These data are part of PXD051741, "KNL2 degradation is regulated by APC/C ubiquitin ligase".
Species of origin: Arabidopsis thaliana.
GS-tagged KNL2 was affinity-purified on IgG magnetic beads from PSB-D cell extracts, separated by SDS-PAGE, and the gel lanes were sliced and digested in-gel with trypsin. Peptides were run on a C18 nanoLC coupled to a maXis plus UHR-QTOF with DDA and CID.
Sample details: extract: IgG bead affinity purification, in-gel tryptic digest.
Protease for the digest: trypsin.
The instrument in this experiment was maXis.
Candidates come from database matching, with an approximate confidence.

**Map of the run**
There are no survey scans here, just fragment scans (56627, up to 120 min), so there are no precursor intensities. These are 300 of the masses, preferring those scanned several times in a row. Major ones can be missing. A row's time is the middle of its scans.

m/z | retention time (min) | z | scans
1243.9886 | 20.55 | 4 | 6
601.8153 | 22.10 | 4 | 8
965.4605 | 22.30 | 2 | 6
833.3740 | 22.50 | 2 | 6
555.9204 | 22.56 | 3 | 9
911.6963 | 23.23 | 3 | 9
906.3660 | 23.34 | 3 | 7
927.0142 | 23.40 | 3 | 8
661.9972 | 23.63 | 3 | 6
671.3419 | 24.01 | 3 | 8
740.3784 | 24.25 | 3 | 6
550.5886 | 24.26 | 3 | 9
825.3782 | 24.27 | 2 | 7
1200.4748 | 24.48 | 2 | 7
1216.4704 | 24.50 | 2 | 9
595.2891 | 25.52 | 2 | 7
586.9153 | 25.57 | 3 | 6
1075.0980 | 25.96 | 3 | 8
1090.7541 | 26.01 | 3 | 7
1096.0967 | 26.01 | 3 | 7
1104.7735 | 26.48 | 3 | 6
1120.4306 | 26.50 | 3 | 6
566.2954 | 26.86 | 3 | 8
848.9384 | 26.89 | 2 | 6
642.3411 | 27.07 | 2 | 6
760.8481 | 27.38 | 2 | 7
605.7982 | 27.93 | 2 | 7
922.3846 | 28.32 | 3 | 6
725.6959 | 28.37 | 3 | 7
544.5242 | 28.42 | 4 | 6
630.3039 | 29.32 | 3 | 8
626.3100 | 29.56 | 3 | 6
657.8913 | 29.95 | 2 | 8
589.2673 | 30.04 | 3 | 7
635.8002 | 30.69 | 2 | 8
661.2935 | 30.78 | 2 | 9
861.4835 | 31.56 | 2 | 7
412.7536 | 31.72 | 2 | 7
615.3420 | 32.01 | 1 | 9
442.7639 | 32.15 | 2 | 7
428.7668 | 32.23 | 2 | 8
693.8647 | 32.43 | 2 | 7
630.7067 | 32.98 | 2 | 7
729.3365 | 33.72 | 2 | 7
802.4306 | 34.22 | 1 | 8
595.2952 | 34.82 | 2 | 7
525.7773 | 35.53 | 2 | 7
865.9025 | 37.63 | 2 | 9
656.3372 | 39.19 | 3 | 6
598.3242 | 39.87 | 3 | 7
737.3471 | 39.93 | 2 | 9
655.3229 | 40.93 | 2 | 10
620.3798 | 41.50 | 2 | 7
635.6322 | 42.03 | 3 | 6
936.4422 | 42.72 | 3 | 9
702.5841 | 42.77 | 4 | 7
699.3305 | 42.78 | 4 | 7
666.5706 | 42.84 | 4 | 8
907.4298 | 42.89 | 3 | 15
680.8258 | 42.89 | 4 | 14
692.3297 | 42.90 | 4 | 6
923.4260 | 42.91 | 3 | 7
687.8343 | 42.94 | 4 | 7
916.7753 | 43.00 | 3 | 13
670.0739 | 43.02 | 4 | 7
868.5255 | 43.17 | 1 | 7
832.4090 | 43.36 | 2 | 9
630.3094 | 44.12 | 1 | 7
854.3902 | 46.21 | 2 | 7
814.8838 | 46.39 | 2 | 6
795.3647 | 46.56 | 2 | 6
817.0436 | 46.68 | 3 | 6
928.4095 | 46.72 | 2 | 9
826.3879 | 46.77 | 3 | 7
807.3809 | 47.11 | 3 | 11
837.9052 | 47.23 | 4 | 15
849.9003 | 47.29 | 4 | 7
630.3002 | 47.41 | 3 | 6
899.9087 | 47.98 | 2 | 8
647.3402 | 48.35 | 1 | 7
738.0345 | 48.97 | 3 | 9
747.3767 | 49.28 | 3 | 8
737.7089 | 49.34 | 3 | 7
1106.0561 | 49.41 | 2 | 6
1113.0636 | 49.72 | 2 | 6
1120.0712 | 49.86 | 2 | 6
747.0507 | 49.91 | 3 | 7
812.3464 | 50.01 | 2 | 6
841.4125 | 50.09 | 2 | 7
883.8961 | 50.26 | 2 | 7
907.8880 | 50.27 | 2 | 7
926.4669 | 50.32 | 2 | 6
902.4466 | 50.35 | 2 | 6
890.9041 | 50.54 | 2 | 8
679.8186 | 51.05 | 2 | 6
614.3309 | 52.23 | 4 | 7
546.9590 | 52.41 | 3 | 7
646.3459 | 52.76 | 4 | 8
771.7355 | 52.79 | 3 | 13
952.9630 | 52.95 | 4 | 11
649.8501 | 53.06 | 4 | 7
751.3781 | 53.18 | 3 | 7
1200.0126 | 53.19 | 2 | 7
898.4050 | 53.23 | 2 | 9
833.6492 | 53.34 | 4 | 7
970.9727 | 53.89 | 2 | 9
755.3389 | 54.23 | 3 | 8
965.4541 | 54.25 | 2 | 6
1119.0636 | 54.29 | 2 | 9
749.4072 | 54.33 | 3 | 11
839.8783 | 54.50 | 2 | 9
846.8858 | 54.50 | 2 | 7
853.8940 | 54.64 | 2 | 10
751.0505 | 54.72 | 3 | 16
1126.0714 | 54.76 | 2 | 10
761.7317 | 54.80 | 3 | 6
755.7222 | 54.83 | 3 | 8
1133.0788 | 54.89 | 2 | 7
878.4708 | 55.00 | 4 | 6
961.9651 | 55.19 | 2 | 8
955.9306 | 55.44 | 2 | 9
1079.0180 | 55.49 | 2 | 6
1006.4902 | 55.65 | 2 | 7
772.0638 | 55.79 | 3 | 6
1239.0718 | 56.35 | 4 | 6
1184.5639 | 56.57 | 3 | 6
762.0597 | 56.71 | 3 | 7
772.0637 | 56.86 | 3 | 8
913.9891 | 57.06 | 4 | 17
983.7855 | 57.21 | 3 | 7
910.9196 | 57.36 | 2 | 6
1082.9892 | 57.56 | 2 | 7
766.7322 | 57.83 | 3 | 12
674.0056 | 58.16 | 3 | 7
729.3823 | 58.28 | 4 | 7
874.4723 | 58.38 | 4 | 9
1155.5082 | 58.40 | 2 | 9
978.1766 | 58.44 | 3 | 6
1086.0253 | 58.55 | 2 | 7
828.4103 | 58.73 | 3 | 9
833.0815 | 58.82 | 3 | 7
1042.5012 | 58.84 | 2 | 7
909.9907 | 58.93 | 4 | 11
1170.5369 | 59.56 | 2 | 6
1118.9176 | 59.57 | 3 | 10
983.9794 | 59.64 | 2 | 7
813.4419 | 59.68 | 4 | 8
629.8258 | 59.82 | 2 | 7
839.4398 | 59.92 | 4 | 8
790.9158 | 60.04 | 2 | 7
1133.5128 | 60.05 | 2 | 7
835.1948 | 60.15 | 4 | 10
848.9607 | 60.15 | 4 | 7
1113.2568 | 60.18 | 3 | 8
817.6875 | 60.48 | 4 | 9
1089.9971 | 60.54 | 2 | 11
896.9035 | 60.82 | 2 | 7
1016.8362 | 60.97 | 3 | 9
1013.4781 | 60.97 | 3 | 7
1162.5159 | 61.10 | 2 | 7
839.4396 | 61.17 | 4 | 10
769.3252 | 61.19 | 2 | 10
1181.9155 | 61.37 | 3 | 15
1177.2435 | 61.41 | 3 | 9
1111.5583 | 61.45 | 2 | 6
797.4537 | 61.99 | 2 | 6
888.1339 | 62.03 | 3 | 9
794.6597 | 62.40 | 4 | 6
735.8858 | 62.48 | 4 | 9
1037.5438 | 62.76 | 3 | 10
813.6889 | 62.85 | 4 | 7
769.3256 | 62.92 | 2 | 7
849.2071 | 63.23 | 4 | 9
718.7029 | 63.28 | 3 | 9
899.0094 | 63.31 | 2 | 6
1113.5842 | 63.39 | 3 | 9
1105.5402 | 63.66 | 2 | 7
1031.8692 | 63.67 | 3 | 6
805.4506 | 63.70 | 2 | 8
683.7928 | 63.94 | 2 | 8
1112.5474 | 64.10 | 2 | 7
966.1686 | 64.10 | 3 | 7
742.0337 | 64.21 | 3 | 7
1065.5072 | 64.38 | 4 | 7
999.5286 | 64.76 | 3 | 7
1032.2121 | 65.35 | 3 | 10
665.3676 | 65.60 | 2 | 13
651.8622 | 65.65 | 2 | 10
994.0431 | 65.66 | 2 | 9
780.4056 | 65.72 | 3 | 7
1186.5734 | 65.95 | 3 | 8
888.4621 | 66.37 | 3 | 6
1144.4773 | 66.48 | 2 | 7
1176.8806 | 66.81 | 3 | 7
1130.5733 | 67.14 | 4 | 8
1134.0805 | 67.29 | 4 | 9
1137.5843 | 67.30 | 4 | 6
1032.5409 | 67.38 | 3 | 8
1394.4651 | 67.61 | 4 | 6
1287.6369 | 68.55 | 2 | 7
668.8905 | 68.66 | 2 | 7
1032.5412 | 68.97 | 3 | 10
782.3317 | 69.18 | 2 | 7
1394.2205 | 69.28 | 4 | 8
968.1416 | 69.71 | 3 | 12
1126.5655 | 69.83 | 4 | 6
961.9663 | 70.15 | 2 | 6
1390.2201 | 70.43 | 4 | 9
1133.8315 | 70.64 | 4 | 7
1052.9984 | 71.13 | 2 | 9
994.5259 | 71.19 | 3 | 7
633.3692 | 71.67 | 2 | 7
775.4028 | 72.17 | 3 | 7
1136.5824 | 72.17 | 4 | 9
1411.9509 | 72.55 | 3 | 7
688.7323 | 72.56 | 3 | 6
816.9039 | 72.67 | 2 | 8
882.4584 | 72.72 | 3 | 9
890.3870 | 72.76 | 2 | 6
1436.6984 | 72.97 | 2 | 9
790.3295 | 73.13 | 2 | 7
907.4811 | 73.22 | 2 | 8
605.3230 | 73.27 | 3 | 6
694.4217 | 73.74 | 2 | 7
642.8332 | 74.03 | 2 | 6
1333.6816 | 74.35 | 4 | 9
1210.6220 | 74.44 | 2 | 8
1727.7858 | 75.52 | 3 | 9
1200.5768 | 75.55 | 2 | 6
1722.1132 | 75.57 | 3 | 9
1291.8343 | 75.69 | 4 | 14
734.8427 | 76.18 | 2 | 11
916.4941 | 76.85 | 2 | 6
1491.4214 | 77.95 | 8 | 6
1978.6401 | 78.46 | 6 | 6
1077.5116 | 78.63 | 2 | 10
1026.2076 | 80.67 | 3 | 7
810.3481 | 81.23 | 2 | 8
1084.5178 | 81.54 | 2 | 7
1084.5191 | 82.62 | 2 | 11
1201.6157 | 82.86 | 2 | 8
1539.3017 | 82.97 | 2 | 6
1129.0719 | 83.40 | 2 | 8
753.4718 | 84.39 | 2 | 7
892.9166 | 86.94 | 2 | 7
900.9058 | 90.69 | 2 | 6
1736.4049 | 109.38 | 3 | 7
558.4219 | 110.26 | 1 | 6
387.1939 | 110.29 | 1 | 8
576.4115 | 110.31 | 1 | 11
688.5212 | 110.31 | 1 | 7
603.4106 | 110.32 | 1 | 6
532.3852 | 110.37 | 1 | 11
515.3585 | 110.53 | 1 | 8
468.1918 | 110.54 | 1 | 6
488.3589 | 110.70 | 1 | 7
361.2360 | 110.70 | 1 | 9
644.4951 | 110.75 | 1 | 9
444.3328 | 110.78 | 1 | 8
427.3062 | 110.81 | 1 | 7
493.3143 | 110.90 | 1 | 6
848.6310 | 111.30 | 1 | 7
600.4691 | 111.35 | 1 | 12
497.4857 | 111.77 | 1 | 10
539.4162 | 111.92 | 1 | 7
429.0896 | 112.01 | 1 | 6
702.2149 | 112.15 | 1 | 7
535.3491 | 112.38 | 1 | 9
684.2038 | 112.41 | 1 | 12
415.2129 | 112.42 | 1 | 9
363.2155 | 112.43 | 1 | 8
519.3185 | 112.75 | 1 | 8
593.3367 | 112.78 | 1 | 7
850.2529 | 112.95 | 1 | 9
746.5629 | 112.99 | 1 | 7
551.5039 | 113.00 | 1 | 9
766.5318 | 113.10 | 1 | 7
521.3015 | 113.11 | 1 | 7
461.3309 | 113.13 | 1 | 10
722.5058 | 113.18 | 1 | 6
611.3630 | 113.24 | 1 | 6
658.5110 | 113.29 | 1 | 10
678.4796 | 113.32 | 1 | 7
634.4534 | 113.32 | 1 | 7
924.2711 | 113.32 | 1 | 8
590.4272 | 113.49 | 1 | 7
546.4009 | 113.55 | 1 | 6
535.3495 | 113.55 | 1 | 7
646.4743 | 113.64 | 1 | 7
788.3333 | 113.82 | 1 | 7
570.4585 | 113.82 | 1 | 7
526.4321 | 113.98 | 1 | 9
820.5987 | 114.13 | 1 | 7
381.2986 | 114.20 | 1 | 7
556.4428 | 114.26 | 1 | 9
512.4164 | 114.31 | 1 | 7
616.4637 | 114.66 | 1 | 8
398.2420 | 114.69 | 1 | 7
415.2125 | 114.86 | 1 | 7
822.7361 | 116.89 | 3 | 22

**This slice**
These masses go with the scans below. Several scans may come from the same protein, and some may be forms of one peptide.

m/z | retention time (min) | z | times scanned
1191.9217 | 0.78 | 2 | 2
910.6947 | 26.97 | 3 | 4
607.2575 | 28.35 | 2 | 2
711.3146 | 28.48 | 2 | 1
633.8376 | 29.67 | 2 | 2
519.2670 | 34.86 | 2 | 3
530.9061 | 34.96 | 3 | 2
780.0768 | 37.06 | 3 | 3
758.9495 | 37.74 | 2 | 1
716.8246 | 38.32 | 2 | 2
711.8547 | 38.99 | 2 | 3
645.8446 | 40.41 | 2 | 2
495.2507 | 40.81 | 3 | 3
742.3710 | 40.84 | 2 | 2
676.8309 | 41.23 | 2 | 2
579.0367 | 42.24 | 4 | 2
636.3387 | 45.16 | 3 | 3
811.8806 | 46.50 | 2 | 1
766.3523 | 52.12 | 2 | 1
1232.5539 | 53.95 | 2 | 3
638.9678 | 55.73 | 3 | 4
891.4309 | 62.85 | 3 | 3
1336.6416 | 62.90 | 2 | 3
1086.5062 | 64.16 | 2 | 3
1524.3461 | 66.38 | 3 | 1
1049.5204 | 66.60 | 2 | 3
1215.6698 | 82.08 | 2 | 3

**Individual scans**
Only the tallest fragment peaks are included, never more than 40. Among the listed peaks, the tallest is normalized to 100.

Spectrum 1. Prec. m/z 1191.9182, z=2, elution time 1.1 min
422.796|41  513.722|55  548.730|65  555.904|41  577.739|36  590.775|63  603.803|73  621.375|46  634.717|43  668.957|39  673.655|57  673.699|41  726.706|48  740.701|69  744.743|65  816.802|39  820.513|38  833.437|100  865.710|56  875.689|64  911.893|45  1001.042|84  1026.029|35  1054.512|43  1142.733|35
Top candidate: no reliable match

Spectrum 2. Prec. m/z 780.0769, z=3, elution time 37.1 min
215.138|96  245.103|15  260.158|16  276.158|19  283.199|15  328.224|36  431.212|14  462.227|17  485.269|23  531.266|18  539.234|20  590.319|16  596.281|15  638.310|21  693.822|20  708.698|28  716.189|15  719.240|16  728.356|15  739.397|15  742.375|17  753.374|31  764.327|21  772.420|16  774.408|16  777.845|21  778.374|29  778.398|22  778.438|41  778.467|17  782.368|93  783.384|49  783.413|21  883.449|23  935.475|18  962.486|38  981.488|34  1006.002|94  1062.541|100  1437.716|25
Top candidate: TIISGTAEKPM[Oxidation]IVVEYKGEEK
P(correct): 0.99
What each peak is: 215.138 b2, 276.158 y2, 328.224 b3, 462.227 y4, 590.319 y5, 708.698 y19^3, 753.374 y6, 774.408 parent-17^3, 783.413 y13^2, 883.449 y15^2, 962.486 y17^2, 981.488 y8, 1006.002 y18^2, 1062.541 y19^2, 1437.716 y12

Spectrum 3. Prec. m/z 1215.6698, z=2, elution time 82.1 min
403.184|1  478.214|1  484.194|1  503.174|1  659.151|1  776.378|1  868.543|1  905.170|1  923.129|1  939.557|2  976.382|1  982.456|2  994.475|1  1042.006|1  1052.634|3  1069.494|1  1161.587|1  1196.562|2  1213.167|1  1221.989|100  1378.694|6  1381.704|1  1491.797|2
Top candidate: SEALLQLLALPVISPSAIEYM[Oxidation]R
P(correct): 0.60
What each peak is: 939.557 b9, 982.456 y8, 1052.634 b10, 1069.494 y9, 1378.694 y12, 1491.797 y13

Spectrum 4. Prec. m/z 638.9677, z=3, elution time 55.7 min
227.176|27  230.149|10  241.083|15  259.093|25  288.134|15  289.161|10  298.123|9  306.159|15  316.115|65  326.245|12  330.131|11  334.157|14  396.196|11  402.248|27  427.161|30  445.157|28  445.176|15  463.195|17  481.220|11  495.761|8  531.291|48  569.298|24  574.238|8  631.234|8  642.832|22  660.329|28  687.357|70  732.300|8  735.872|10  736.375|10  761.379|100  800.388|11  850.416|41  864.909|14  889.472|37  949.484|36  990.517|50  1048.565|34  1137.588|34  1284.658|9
Top candidate: DAEEWFFTKTEELNR
P(correct): 0.99
What each peak is: 230.149 int TK, 241.083 int EE-18, 259.093 int EE, 289.161 y2, 306.159 int WF-28, 316.115 b3, 330.131 int AEE, 334.157 int WF, 402.248 y3, 445.157 b4, 463.195 int EWF, 481.220 int WFF, 495.761 y8^2, 531.291 y4, 569.298 y9^2, 631.234 b5, 642.832 y10^2, 660.329 y5, 735.872 y11^2, 736.375 y11^2+i, 761.379 y6, 800.388 y12^2, 864.909 y13^2, 889.472 y7, 990.517 y8, 1137.588 y9, 1284.658 y10

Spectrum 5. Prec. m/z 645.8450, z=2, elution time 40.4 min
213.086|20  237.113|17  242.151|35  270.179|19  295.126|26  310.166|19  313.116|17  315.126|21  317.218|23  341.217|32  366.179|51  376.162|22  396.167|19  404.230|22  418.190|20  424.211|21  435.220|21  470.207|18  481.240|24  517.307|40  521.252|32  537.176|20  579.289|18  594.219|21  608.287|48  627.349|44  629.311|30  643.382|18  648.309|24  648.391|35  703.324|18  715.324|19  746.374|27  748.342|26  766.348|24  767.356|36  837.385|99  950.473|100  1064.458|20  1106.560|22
Top candidate: ALGVLASASSVC[Carbamidomethyl]R
P(correct): 0.99
What each peak is: 242.151 b3, 270.179 int LGV, 341.217 b4, 521.252 y4, 608.287 y5, 748.342 y7-18, 766.348 y7, 837.385 y8, 950.473 y9, 1106.560 y11

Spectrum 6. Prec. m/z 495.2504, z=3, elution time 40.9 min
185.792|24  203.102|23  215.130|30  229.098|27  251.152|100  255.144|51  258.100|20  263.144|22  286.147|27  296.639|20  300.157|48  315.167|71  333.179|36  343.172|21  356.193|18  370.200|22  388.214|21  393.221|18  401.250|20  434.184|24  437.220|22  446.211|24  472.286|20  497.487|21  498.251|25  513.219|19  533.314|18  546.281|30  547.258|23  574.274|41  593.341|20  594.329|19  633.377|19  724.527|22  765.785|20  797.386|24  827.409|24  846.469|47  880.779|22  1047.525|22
Top candidate: ADLHHLGM[Oxidation]FLEGK
P(correct): 0.99
What each peak is: 300.157 b3, 315.167 y3-18, 333.179 y3, 437.220 b4, 446.211 b8^2, 546.281 a5, 574.274 b5, 593.341 y5, 797.386 y7, 846.469 y8-64, 1047.525 y9

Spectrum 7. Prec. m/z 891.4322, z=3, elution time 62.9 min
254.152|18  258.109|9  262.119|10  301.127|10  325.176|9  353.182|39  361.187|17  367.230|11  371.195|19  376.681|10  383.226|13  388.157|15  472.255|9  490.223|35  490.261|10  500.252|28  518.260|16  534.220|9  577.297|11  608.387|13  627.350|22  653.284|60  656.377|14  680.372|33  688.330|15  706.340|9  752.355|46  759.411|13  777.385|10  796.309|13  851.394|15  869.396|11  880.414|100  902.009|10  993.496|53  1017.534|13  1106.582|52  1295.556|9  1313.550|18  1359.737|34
Top candidate: EQIFSTYSDNQPGVLIQVYEGER
P(correct): 0.99
What each peak is: 254.152 int PGV, 258.109 b2, 353.182 b3-18, 361.187 y3, 371.195 b3, 376.681 y6^2, 490.223 y4, 500.252 b4-18, 518.260 b4, 653.284 y5, 680.372 y12^2, 688.330 b6-18, 706.340 b6, 752.355 y6, 851.394 b7-18, 869.396 b7, 880.414 y7, 993.496 y8, 1106.582 y9, 1295.556 b11-18, 1313.550 b11, 1359.737 y12

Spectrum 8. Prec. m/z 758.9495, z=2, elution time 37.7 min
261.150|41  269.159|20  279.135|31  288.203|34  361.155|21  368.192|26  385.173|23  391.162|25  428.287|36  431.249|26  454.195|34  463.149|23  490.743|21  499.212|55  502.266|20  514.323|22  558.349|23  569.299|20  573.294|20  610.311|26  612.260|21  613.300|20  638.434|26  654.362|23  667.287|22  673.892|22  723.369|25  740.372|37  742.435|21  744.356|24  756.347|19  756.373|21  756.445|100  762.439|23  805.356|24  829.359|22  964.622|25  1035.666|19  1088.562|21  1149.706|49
Top candidate: GPNVNAAVRPLPALK
P(correct): 0.90
What each peak is: 368.192 b4, 428.287 y4, 638.434 y6, 723.369 b8, 964.622 y9, 1035.666 y10, 1149.706 y11

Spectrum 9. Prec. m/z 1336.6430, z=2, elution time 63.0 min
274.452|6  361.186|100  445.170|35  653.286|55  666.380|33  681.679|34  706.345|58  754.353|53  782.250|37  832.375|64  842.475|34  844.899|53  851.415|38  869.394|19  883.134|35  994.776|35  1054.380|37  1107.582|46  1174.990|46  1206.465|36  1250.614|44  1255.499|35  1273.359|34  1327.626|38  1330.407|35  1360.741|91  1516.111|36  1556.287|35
The same neutral mass as scan 7, in a different charge state and at about the same time. Shared peaks include that scan's b6, b7, y3 and y5.
Top candidate: EQIFSTYSDNQPGVLIQVYEGER
P(correct): 0.60
What each peak is: 361.186 y3, 445.170 int SDNQ, 653.286 y5, 706.345 b6, 869.394 b7, 1327.626 parent-18^2

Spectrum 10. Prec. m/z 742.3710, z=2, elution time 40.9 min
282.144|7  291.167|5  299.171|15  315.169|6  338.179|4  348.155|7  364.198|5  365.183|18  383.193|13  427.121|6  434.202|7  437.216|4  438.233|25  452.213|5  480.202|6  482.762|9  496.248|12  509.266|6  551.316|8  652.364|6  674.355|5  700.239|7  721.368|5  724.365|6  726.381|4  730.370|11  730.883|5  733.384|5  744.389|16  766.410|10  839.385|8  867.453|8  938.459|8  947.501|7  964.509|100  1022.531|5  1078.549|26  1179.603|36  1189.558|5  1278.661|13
Top candidate: ADLHHLGM[Oxidation]FLEGK
P(correct): 0.60
What each peak is: 282.144 b3-18, 315.169 y3-18, 437.216 b4, 726.381 b7-18, 733.384 y7-64, 744.389 b7

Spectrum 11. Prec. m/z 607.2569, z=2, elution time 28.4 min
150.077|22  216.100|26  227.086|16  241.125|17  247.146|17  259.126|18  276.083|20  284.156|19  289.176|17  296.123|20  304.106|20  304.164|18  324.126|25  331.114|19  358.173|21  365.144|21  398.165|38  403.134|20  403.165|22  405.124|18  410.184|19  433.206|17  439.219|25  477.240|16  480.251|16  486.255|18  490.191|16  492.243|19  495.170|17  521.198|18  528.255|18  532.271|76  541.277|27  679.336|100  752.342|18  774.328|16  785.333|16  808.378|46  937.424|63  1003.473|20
Top candidate: EM[Oxidation]EEFVEER
P(correct): 0.99
What each peak is: 304.164 y2, 433.206 y3, 532.271 y4, 679.336 y5, 808.378 y6, 937.424 y7

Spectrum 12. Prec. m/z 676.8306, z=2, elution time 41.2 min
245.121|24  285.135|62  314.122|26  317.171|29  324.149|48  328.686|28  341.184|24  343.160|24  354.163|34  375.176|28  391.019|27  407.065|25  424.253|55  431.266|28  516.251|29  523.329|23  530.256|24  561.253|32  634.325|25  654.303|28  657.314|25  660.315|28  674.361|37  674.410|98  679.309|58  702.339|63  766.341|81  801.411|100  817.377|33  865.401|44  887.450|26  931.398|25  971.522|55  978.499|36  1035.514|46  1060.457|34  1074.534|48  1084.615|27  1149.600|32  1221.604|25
Top candidate: GM[Oxidation]LGLVSVEEM[Oxidation]R
P(correct): 0.90
What each peak is: 375.176 b4, 424.253 b5-64, 523.329 b6-64, 674.361 b7, 679.309 y5, 702.339 y6-64, 766.341 y6, 801.411 y7-64, 865.401 y7, 971.522 y9-64, 978.499 y8, 1035.514 y9

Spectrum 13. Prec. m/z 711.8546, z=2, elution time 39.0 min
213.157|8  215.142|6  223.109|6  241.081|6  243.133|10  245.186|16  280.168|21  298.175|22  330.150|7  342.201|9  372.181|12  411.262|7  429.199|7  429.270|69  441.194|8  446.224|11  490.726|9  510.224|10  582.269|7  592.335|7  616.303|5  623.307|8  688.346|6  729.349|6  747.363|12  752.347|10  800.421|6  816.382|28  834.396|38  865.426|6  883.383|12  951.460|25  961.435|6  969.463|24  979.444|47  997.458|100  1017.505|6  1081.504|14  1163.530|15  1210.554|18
Top candidate: VLEESLEIM[Oxidation]SEK
P(correct): 0.90
What each peak is: 213.157 b2, 342.201 b3, 446.224 y4-64, 510.224 y4, 623.307 y5, 688.346 y6-64, 752.347 y6, 865.426 y7, 1017.505 y9-64, 1081.504 y9, 1210.554 y10

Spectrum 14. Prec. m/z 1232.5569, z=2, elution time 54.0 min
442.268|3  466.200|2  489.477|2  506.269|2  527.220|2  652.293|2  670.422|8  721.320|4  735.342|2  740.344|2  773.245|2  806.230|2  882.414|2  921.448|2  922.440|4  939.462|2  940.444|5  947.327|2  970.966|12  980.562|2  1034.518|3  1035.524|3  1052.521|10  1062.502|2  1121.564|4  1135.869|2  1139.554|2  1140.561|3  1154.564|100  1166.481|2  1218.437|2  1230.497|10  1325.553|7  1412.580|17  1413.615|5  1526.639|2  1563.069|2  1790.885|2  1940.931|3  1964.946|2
Top candidate: AYSSGSSVSLISPDEM[Oxidation]EGFEDIK
P(correct): 0.60
What each peak is: 721.320 b8-18, 1034.518 b11-18, 1035.524 b11-18+i, 1052.521 b11, 1139.554 b12, 1325.553 y11, 1412.580 y12

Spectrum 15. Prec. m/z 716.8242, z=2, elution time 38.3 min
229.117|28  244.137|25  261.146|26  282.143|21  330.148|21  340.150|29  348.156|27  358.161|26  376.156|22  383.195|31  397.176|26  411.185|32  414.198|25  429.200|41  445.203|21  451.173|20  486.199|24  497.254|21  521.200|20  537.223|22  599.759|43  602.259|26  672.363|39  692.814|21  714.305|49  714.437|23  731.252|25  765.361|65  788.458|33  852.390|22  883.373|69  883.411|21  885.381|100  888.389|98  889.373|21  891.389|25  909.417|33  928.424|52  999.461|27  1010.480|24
Top candidate: EVEFYNTM[Oxidation]VER
P(correct): 0.99
What each peak is: 229.117 b2, 330.148 int TM[Oxidation]V-18, 340.150 b3-18, 348.156 int TM[Oxidation]V, 358.161 b3, 376.156 int M[Oxidation]VE, 765.361 y6, 883.373 b7, 928.424 y7

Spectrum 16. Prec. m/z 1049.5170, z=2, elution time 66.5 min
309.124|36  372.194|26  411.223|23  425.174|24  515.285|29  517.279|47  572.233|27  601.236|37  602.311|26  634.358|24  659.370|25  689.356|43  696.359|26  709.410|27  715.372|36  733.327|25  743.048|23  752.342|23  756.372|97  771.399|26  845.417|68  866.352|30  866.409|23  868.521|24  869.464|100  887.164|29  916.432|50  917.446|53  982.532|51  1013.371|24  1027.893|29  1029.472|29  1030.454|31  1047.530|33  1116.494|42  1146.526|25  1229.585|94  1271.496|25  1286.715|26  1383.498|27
Top candidate: VLDEADLLLSYGYEDNLR
P(correct): 0.85
What each peak is: 517.279 y4, 756.372 b7, 866.409 y7, 869.464 b8, 982.532 b9, 1029.472 y8, 1116.494 y9, 1229.585 y10

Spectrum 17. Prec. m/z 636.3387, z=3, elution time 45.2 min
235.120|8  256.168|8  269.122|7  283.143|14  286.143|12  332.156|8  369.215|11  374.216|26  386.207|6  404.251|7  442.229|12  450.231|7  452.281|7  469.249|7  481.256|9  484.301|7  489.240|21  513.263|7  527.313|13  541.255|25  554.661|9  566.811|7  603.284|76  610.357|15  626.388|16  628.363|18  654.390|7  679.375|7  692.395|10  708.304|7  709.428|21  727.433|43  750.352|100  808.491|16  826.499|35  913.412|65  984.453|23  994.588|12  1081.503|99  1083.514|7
Top candidate: IKDAVVTVPAYFNDAQR
P(correct): 0.99
What each peak is: 369.215 int TVPA, 374.216 y3, 489.240 y4, 527.313 b5, 541.255 y9^2, 603.284 y5, 626.388 b6, 709.428 b7-18, 727.433 b7, 750.352 y6, 808.491 b8-18, 826.499 b8, 913.412 y7, 984.453 y8, 994.588 b10, 1081.503 y9

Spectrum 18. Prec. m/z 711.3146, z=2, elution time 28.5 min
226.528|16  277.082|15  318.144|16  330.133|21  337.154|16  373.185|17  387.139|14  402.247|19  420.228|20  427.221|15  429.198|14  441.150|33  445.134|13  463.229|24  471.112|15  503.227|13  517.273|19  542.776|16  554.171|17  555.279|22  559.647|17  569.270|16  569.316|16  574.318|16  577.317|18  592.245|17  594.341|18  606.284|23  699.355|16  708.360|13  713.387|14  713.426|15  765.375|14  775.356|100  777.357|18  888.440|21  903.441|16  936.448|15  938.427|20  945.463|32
Top candidate: AEEM[Oxidation]GIEEDNIR
P(correct): 0.99
What each peak is: 330.133 b3, 402.247 y3, 429.198 int GIEE, 517.273 y4, 775.356 y6, 888.440 y7, 945.463 y8

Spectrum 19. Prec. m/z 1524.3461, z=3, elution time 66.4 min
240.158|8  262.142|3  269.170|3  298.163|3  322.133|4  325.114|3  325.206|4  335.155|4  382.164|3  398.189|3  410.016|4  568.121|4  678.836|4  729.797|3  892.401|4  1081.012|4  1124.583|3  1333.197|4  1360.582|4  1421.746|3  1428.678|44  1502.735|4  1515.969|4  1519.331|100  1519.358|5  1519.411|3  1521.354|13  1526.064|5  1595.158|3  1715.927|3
Top candidate: no reliable match

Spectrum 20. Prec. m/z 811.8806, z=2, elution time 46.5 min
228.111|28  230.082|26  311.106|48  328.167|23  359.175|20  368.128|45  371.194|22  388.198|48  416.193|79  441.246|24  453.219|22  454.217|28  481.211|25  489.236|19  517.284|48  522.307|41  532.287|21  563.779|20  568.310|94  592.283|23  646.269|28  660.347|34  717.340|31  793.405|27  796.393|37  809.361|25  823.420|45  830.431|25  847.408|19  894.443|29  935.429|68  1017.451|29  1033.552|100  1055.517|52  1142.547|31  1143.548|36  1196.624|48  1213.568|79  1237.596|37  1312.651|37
Top candidate: YM[Oxidation]GISPYGTDAYLR
P(correct): 0.90
What each peak is: 311.106 b2, 368.128 b3, 453.219 a4, 481.211 b4, 522.307 y4, 1055.517 y9, 1142.547 y10, 1143.548 y10+i, 1312.651 y12

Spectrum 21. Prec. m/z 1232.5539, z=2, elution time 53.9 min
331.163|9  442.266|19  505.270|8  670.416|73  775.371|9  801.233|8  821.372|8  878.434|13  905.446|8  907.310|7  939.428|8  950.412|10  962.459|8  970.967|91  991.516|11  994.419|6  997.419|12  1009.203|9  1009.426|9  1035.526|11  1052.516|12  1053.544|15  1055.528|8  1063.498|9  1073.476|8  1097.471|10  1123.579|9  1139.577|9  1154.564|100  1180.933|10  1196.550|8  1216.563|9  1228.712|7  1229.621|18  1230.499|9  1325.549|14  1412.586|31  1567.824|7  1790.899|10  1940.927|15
Top candidate: AYSSGSSVSLISPDEM[Oxidation]EGFEDIK
P(correct): 0.60
What each peak is: 939.428 b10, 1052.516 b11, 1139.577 b12, 1325.549 y11, 1412.586 y12

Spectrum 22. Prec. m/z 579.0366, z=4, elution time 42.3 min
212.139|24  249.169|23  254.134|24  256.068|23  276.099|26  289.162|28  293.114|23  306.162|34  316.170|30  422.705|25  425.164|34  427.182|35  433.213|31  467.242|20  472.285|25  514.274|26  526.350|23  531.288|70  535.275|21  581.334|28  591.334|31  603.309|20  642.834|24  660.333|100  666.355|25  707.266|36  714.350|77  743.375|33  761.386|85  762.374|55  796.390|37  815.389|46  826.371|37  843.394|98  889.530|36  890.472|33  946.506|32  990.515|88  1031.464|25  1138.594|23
Relative to scan 4, the neutral mass is about 398.24 Da heavier. The peaks in common include that scan's y2, y4, y5, y6, y8 and y10^2. Shifted by that mass: that scan's b3 to 714.350 (b6 here), b4 to 843.394 (b7 here).
Top candidate: NRKDAEEWFFTKTEELNR
P(correct): 0.99
What each peak is: 289.162 y2, 514.274 b4, 531.288 y4, 642.834 y10^2, 660.333 y5, 714.350 b6, 743.375 y6-18, 761.386 y6, 826.371 b7-17, 843.394 b7, 990.515 y8

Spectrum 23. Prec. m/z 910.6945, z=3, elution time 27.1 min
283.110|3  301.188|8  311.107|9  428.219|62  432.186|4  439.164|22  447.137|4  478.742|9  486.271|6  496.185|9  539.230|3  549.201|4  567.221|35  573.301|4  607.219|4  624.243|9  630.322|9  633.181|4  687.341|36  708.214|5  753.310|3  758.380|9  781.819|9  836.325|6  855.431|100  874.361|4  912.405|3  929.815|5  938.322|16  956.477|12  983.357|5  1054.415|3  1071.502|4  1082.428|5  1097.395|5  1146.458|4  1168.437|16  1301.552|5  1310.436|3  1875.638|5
Top candidate: M[Dioxidation]YQGAGPDMGGAGGM[Oxidation]DDDTPAGGSGGAGPK
P(correct): 0.20
Not ruled out: MYQGAGPDM[Dioxidation]GGAGGM[Oxidation]DDDTPAGGSGGAGPK (prob. 0.20)
What each peak is (top candidate): 301.188 y3, 428.219 y11^2, 447.137 int DDDT, 478.742 y12^2, 486.271 y6, 573.301 y7, 630.322 y8, 687.341 y9, 753.310 y17^2, 758.380 y10, 781.819 y18^2, 855.431 y11, 874.361 y21^2, 956.477 y12, 983.357 b9, 1071.502 y13, 1097.395 b11, 1168.437 b12, 1301.552 y15, 1875.638 b19

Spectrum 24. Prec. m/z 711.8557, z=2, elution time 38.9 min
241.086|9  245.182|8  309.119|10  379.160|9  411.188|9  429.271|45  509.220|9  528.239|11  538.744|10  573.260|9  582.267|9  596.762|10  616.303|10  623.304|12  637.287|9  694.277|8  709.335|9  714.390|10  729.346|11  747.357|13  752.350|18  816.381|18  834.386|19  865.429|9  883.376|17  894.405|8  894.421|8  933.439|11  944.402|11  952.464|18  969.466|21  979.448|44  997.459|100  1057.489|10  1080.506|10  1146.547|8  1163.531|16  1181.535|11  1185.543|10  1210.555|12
Same precursor as scan 13 and at about the same time. Recurring here: that scan's y5, y6, y7 and y10.
Top candidate: VLEESLEIM[Oxidation]SEK
P(correct): 0.90
What each peak is: 623.304 y5, 752.350 y6, 865.429 y7, 952.464 y8, 1146.547 y10-64, 1210.555 y10

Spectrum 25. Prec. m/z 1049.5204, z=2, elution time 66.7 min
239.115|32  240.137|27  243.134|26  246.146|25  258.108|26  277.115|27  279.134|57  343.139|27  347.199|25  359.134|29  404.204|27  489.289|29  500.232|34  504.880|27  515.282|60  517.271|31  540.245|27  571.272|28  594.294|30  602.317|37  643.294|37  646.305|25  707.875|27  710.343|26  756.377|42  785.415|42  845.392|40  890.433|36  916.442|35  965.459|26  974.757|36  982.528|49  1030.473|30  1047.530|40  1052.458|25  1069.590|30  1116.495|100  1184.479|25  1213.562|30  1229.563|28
The same precursor as scan 16 and at about the same time. Shared peaks include that scan's b7, b9, y4, y9 and y10.
Top candidate: VLDEADLLLSYGYEDNLR
P(correct): 0.70
What each peak is: 517.271 y4, 643.294 b6, 646.305 y5, 756.377 b7, 982.528 b9, 1069.590 b10, 1116.495 y9, 1229.563 y10

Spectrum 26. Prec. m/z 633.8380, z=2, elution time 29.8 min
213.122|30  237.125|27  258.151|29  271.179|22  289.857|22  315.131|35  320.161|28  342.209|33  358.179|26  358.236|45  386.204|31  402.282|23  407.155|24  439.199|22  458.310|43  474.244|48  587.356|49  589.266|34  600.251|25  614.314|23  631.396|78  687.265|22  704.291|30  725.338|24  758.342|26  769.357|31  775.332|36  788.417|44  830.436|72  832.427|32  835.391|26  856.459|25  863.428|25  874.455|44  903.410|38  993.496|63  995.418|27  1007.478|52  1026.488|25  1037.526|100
Top candidate: TKYETELNLR
P(correct): 0.60
What each peak is: 213.122 b2-17, 271.179 y2-17, 856.459 y7-18, 874.455 y7, 1037.526 y8

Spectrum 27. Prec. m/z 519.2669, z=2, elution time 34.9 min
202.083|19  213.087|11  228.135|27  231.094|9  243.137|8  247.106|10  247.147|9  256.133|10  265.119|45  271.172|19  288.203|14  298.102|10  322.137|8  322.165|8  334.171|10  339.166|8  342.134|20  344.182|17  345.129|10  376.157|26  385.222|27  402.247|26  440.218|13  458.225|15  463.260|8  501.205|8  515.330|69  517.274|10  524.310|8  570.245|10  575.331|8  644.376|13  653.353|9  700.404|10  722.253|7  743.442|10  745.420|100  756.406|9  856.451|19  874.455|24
Top candidate: YETELNLR
P(correct): 0.99
What each peak is: 228.135 int LN, 265.119 a2, 271.172 y2-17, 288.203 y2, 344.182 int TEL, 385.222 y3-17, 402.247 y3, 458.225 int TELN, 515.330 y4, 644.376 y5, 745.420 y6, 856.451 y7-18, 874.455 y7

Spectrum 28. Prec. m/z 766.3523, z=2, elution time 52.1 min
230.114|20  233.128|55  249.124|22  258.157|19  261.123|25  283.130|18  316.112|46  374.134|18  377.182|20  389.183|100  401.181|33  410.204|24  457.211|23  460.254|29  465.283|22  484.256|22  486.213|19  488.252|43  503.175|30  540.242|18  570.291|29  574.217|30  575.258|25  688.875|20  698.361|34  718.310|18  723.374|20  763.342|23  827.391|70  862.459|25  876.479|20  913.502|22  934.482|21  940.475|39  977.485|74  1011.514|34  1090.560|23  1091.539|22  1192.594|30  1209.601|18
Top candidate: EFDEALEQLM[Oxidation]YK
P(correct): 0.99
What each peak is: 249.124 a2, 316.112 int DEA, 374.134 b3-18, 389.183 int QLM[Oxidation], 457.211 y3, 503.175 b4-18, 570.291 y4, 574.217 b5-18, 698.361 y5, 827.391 y6, 876.479 y7-64, 940.475 y7, 1011.514 y8

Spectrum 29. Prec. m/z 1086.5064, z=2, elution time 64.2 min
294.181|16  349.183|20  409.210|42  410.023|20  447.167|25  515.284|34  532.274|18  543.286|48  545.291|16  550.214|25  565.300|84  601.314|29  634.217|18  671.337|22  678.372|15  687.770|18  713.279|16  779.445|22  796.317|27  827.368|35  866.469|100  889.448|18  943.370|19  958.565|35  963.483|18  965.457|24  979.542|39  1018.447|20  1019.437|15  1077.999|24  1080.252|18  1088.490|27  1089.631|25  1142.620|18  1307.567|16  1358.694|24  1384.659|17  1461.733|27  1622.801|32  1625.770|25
Top candidate: FSDDSYVESYISTIGVDFK
P(correct): 0.99
What each peak is: 294.181 y2, 409.210 y3, 565.300 y5, 671.337 y12-17^2, 678.372 y6, 779.445 y7, 796.317 b7-18, 866.469 y8, 943.370 b8, 979.542 y9, 1077.999 parent-17^2, 1142.620 y10, 1358.694 y12

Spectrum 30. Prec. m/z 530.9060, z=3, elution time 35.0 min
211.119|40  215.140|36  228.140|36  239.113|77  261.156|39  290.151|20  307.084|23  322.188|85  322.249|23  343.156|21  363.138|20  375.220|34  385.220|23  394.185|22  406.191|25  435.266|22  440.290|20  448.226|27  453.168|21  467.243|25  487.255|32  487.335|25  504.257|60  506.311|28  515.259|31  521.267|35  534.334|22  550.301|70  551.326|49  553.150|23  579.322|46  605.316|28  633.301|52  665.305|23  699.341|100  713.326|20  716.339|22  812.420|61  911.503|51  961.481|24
Top candidate: ARFEEM[Oxidation]NM[Oxidation]DLFR
P(correct): 0.99
What each peak is: 211.119 b2-17, 322.188 y2, 375.220 b3, 406.191 y6^2, 435.266 y3, 504.257 b4, 550.301 y4, 633.301 b5, 716.339 b6-64

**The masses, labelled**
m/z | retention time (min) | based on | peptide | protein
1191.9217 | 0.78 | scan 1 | not assigned | -
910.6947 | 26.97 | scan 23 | M[Dioxidation]YQGAGPDMGGAGGM[Oxidation]DDDTPAGGSGGAGPK (only a guess) | HSP70-4, if the peptide is right
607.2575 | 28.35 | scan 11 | EM[Oxidation]EEFVEER | SGS3
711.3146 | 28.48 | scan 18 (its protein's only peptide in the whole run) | AEEM[Oxidation]GIEEDNIR | non-specific serine/threonine protein kinase (A0A5S9X3M0) (rests on one peptide)
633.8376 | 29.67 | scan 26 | TKYETELNLR (uncertain) | KRT14 of Homo sapiens (or a close relative), a contaminant, if the peptide is right
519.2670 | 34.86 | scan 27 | YETELNLR | KRT14 of Homo sapiens (or a close relative), a contaminant
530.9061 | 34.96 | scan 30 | ARFEEM[Oxidation]NM[Oxidation]DLFR | HSP70-2 (or a close relative)
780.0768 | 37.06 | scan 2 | TIISGTAEKPM[Oxidation]IVVEYKGEEK | HSP70-2
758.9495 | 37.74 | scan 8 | GPNVNAAVRPLPALK | AGO1
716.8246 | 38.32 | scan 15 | EVEFYNTM[Oxidation]VER | Mitochondrial proton/calcium exchanger protein (A0A5S9XMC1)
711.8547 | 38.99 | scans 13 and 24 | VLEESLEIM[Oxidation]SEK | SGS3
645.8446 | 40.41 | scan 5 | ALGVLASASSVC[Carbamidomethyl]R | Mitochondrial proton/calcium exchanger protein (A0A5S9XMC1)
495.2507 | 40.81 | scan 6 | ADLHHLGM[Oxidation]FLEGK | AGO1
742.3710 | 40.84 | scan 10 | ADLHHLGM[Oxidation]FLEGK (uncertain) | AGO1, if the peptide is right
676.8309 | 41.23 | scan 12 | GM[Oxidation]LGLVSVEEM[Oxidation]R | Mitochondrial proton/calcium exchanger protein (A0A5S9XMC1)
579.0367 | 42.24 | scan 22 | NRKDAEEWFFTKTEELNR | KRT14 of Homo sapiens (or a close relative), a contaminant
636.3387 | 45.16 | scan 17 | IKDAVVTVPAYFNDAQR | BIP2 (or a close relative)
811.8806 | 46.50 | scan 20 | YM[Oxidation]GISPYGTDAYLR | Mitochondrial proton/calcium exchanger protein (A0A5S9XMC1)
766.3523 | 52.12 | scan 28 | EFDEALEQLM[Oxidation]YK | SGS3
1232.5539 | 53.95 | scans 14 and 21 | AYSSGSSVSLISPDEM[Oxidation]EGFEDIK (uncertain) | RH16, if the peptide is right
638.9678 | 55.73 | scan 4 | DAEEWFFTKTEELNR | KRT14 of Homo sapiens (or a close relative), a contaminant
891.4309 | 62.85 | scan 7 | EQIFSTYSDNQPGVLIQVYEGER | HSP70-4
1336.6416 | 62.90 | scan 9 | EQIFSTYSDNQPGVLIQVYEGER (uncertain) | HSP70-4, if the peptide is right
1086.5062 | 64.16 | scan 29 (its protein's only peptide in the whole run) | FSDDSYVESYISTIGVDFK | RABD2A (rests on one peptide)
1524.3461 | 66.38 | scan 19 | not assigned | -
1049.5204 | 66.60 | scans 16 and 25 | VLDEADLLLSYGYEDNLR | RH16
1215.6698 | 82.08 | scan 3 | SEALLQLLALPVISPSAIEYM[Oxidation]R (uncertain) | hypothetical protein (A0A7G2DWB9), if the peptide is right

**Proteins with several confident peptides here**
- Scans 2 and 30: 2 peptides of Heat shock 70 kDa protein 2 (HSP70-2, P22954). These scans cover residues 96-116 and 306-317 of its 653 residues. 1 of the peptides could also come from a close relative.
- Scans 4, 22 and 27: 3 peptides of Keratin, type I cytoskeletal 14 (KRT14, P02533, Homo sapiens), a common contaminant. These scans cover residues 204-211 and 298-315 of its 472 residues. Scan 26 may belong here too.
- Scans 5, 12, 15 and 20: 4 peptides of Mitochondrial proton/calcium exchanger protein (C24_LOCUS16242, A0A5S9XMC1). These scans cover residues 386-399, 437-448, 587-599 and 611-621 of its 755 residues.
- Scans 6 and 8: 2 peptides of Protein argonaute 1 (AGO1, O04379). These scans cover residues 297-309 and 1024-1038 of its 1048 residues. Scan 10 may belong here too.
- Scans 11, 13, 24 and 28: 3 peptides of Protein SUPPRESSOR OF GENE SILENCING 3 (SGS3, Q9LDX1). These scans cover residues 464-475, 570-578 and 606-617 of its 625 residues.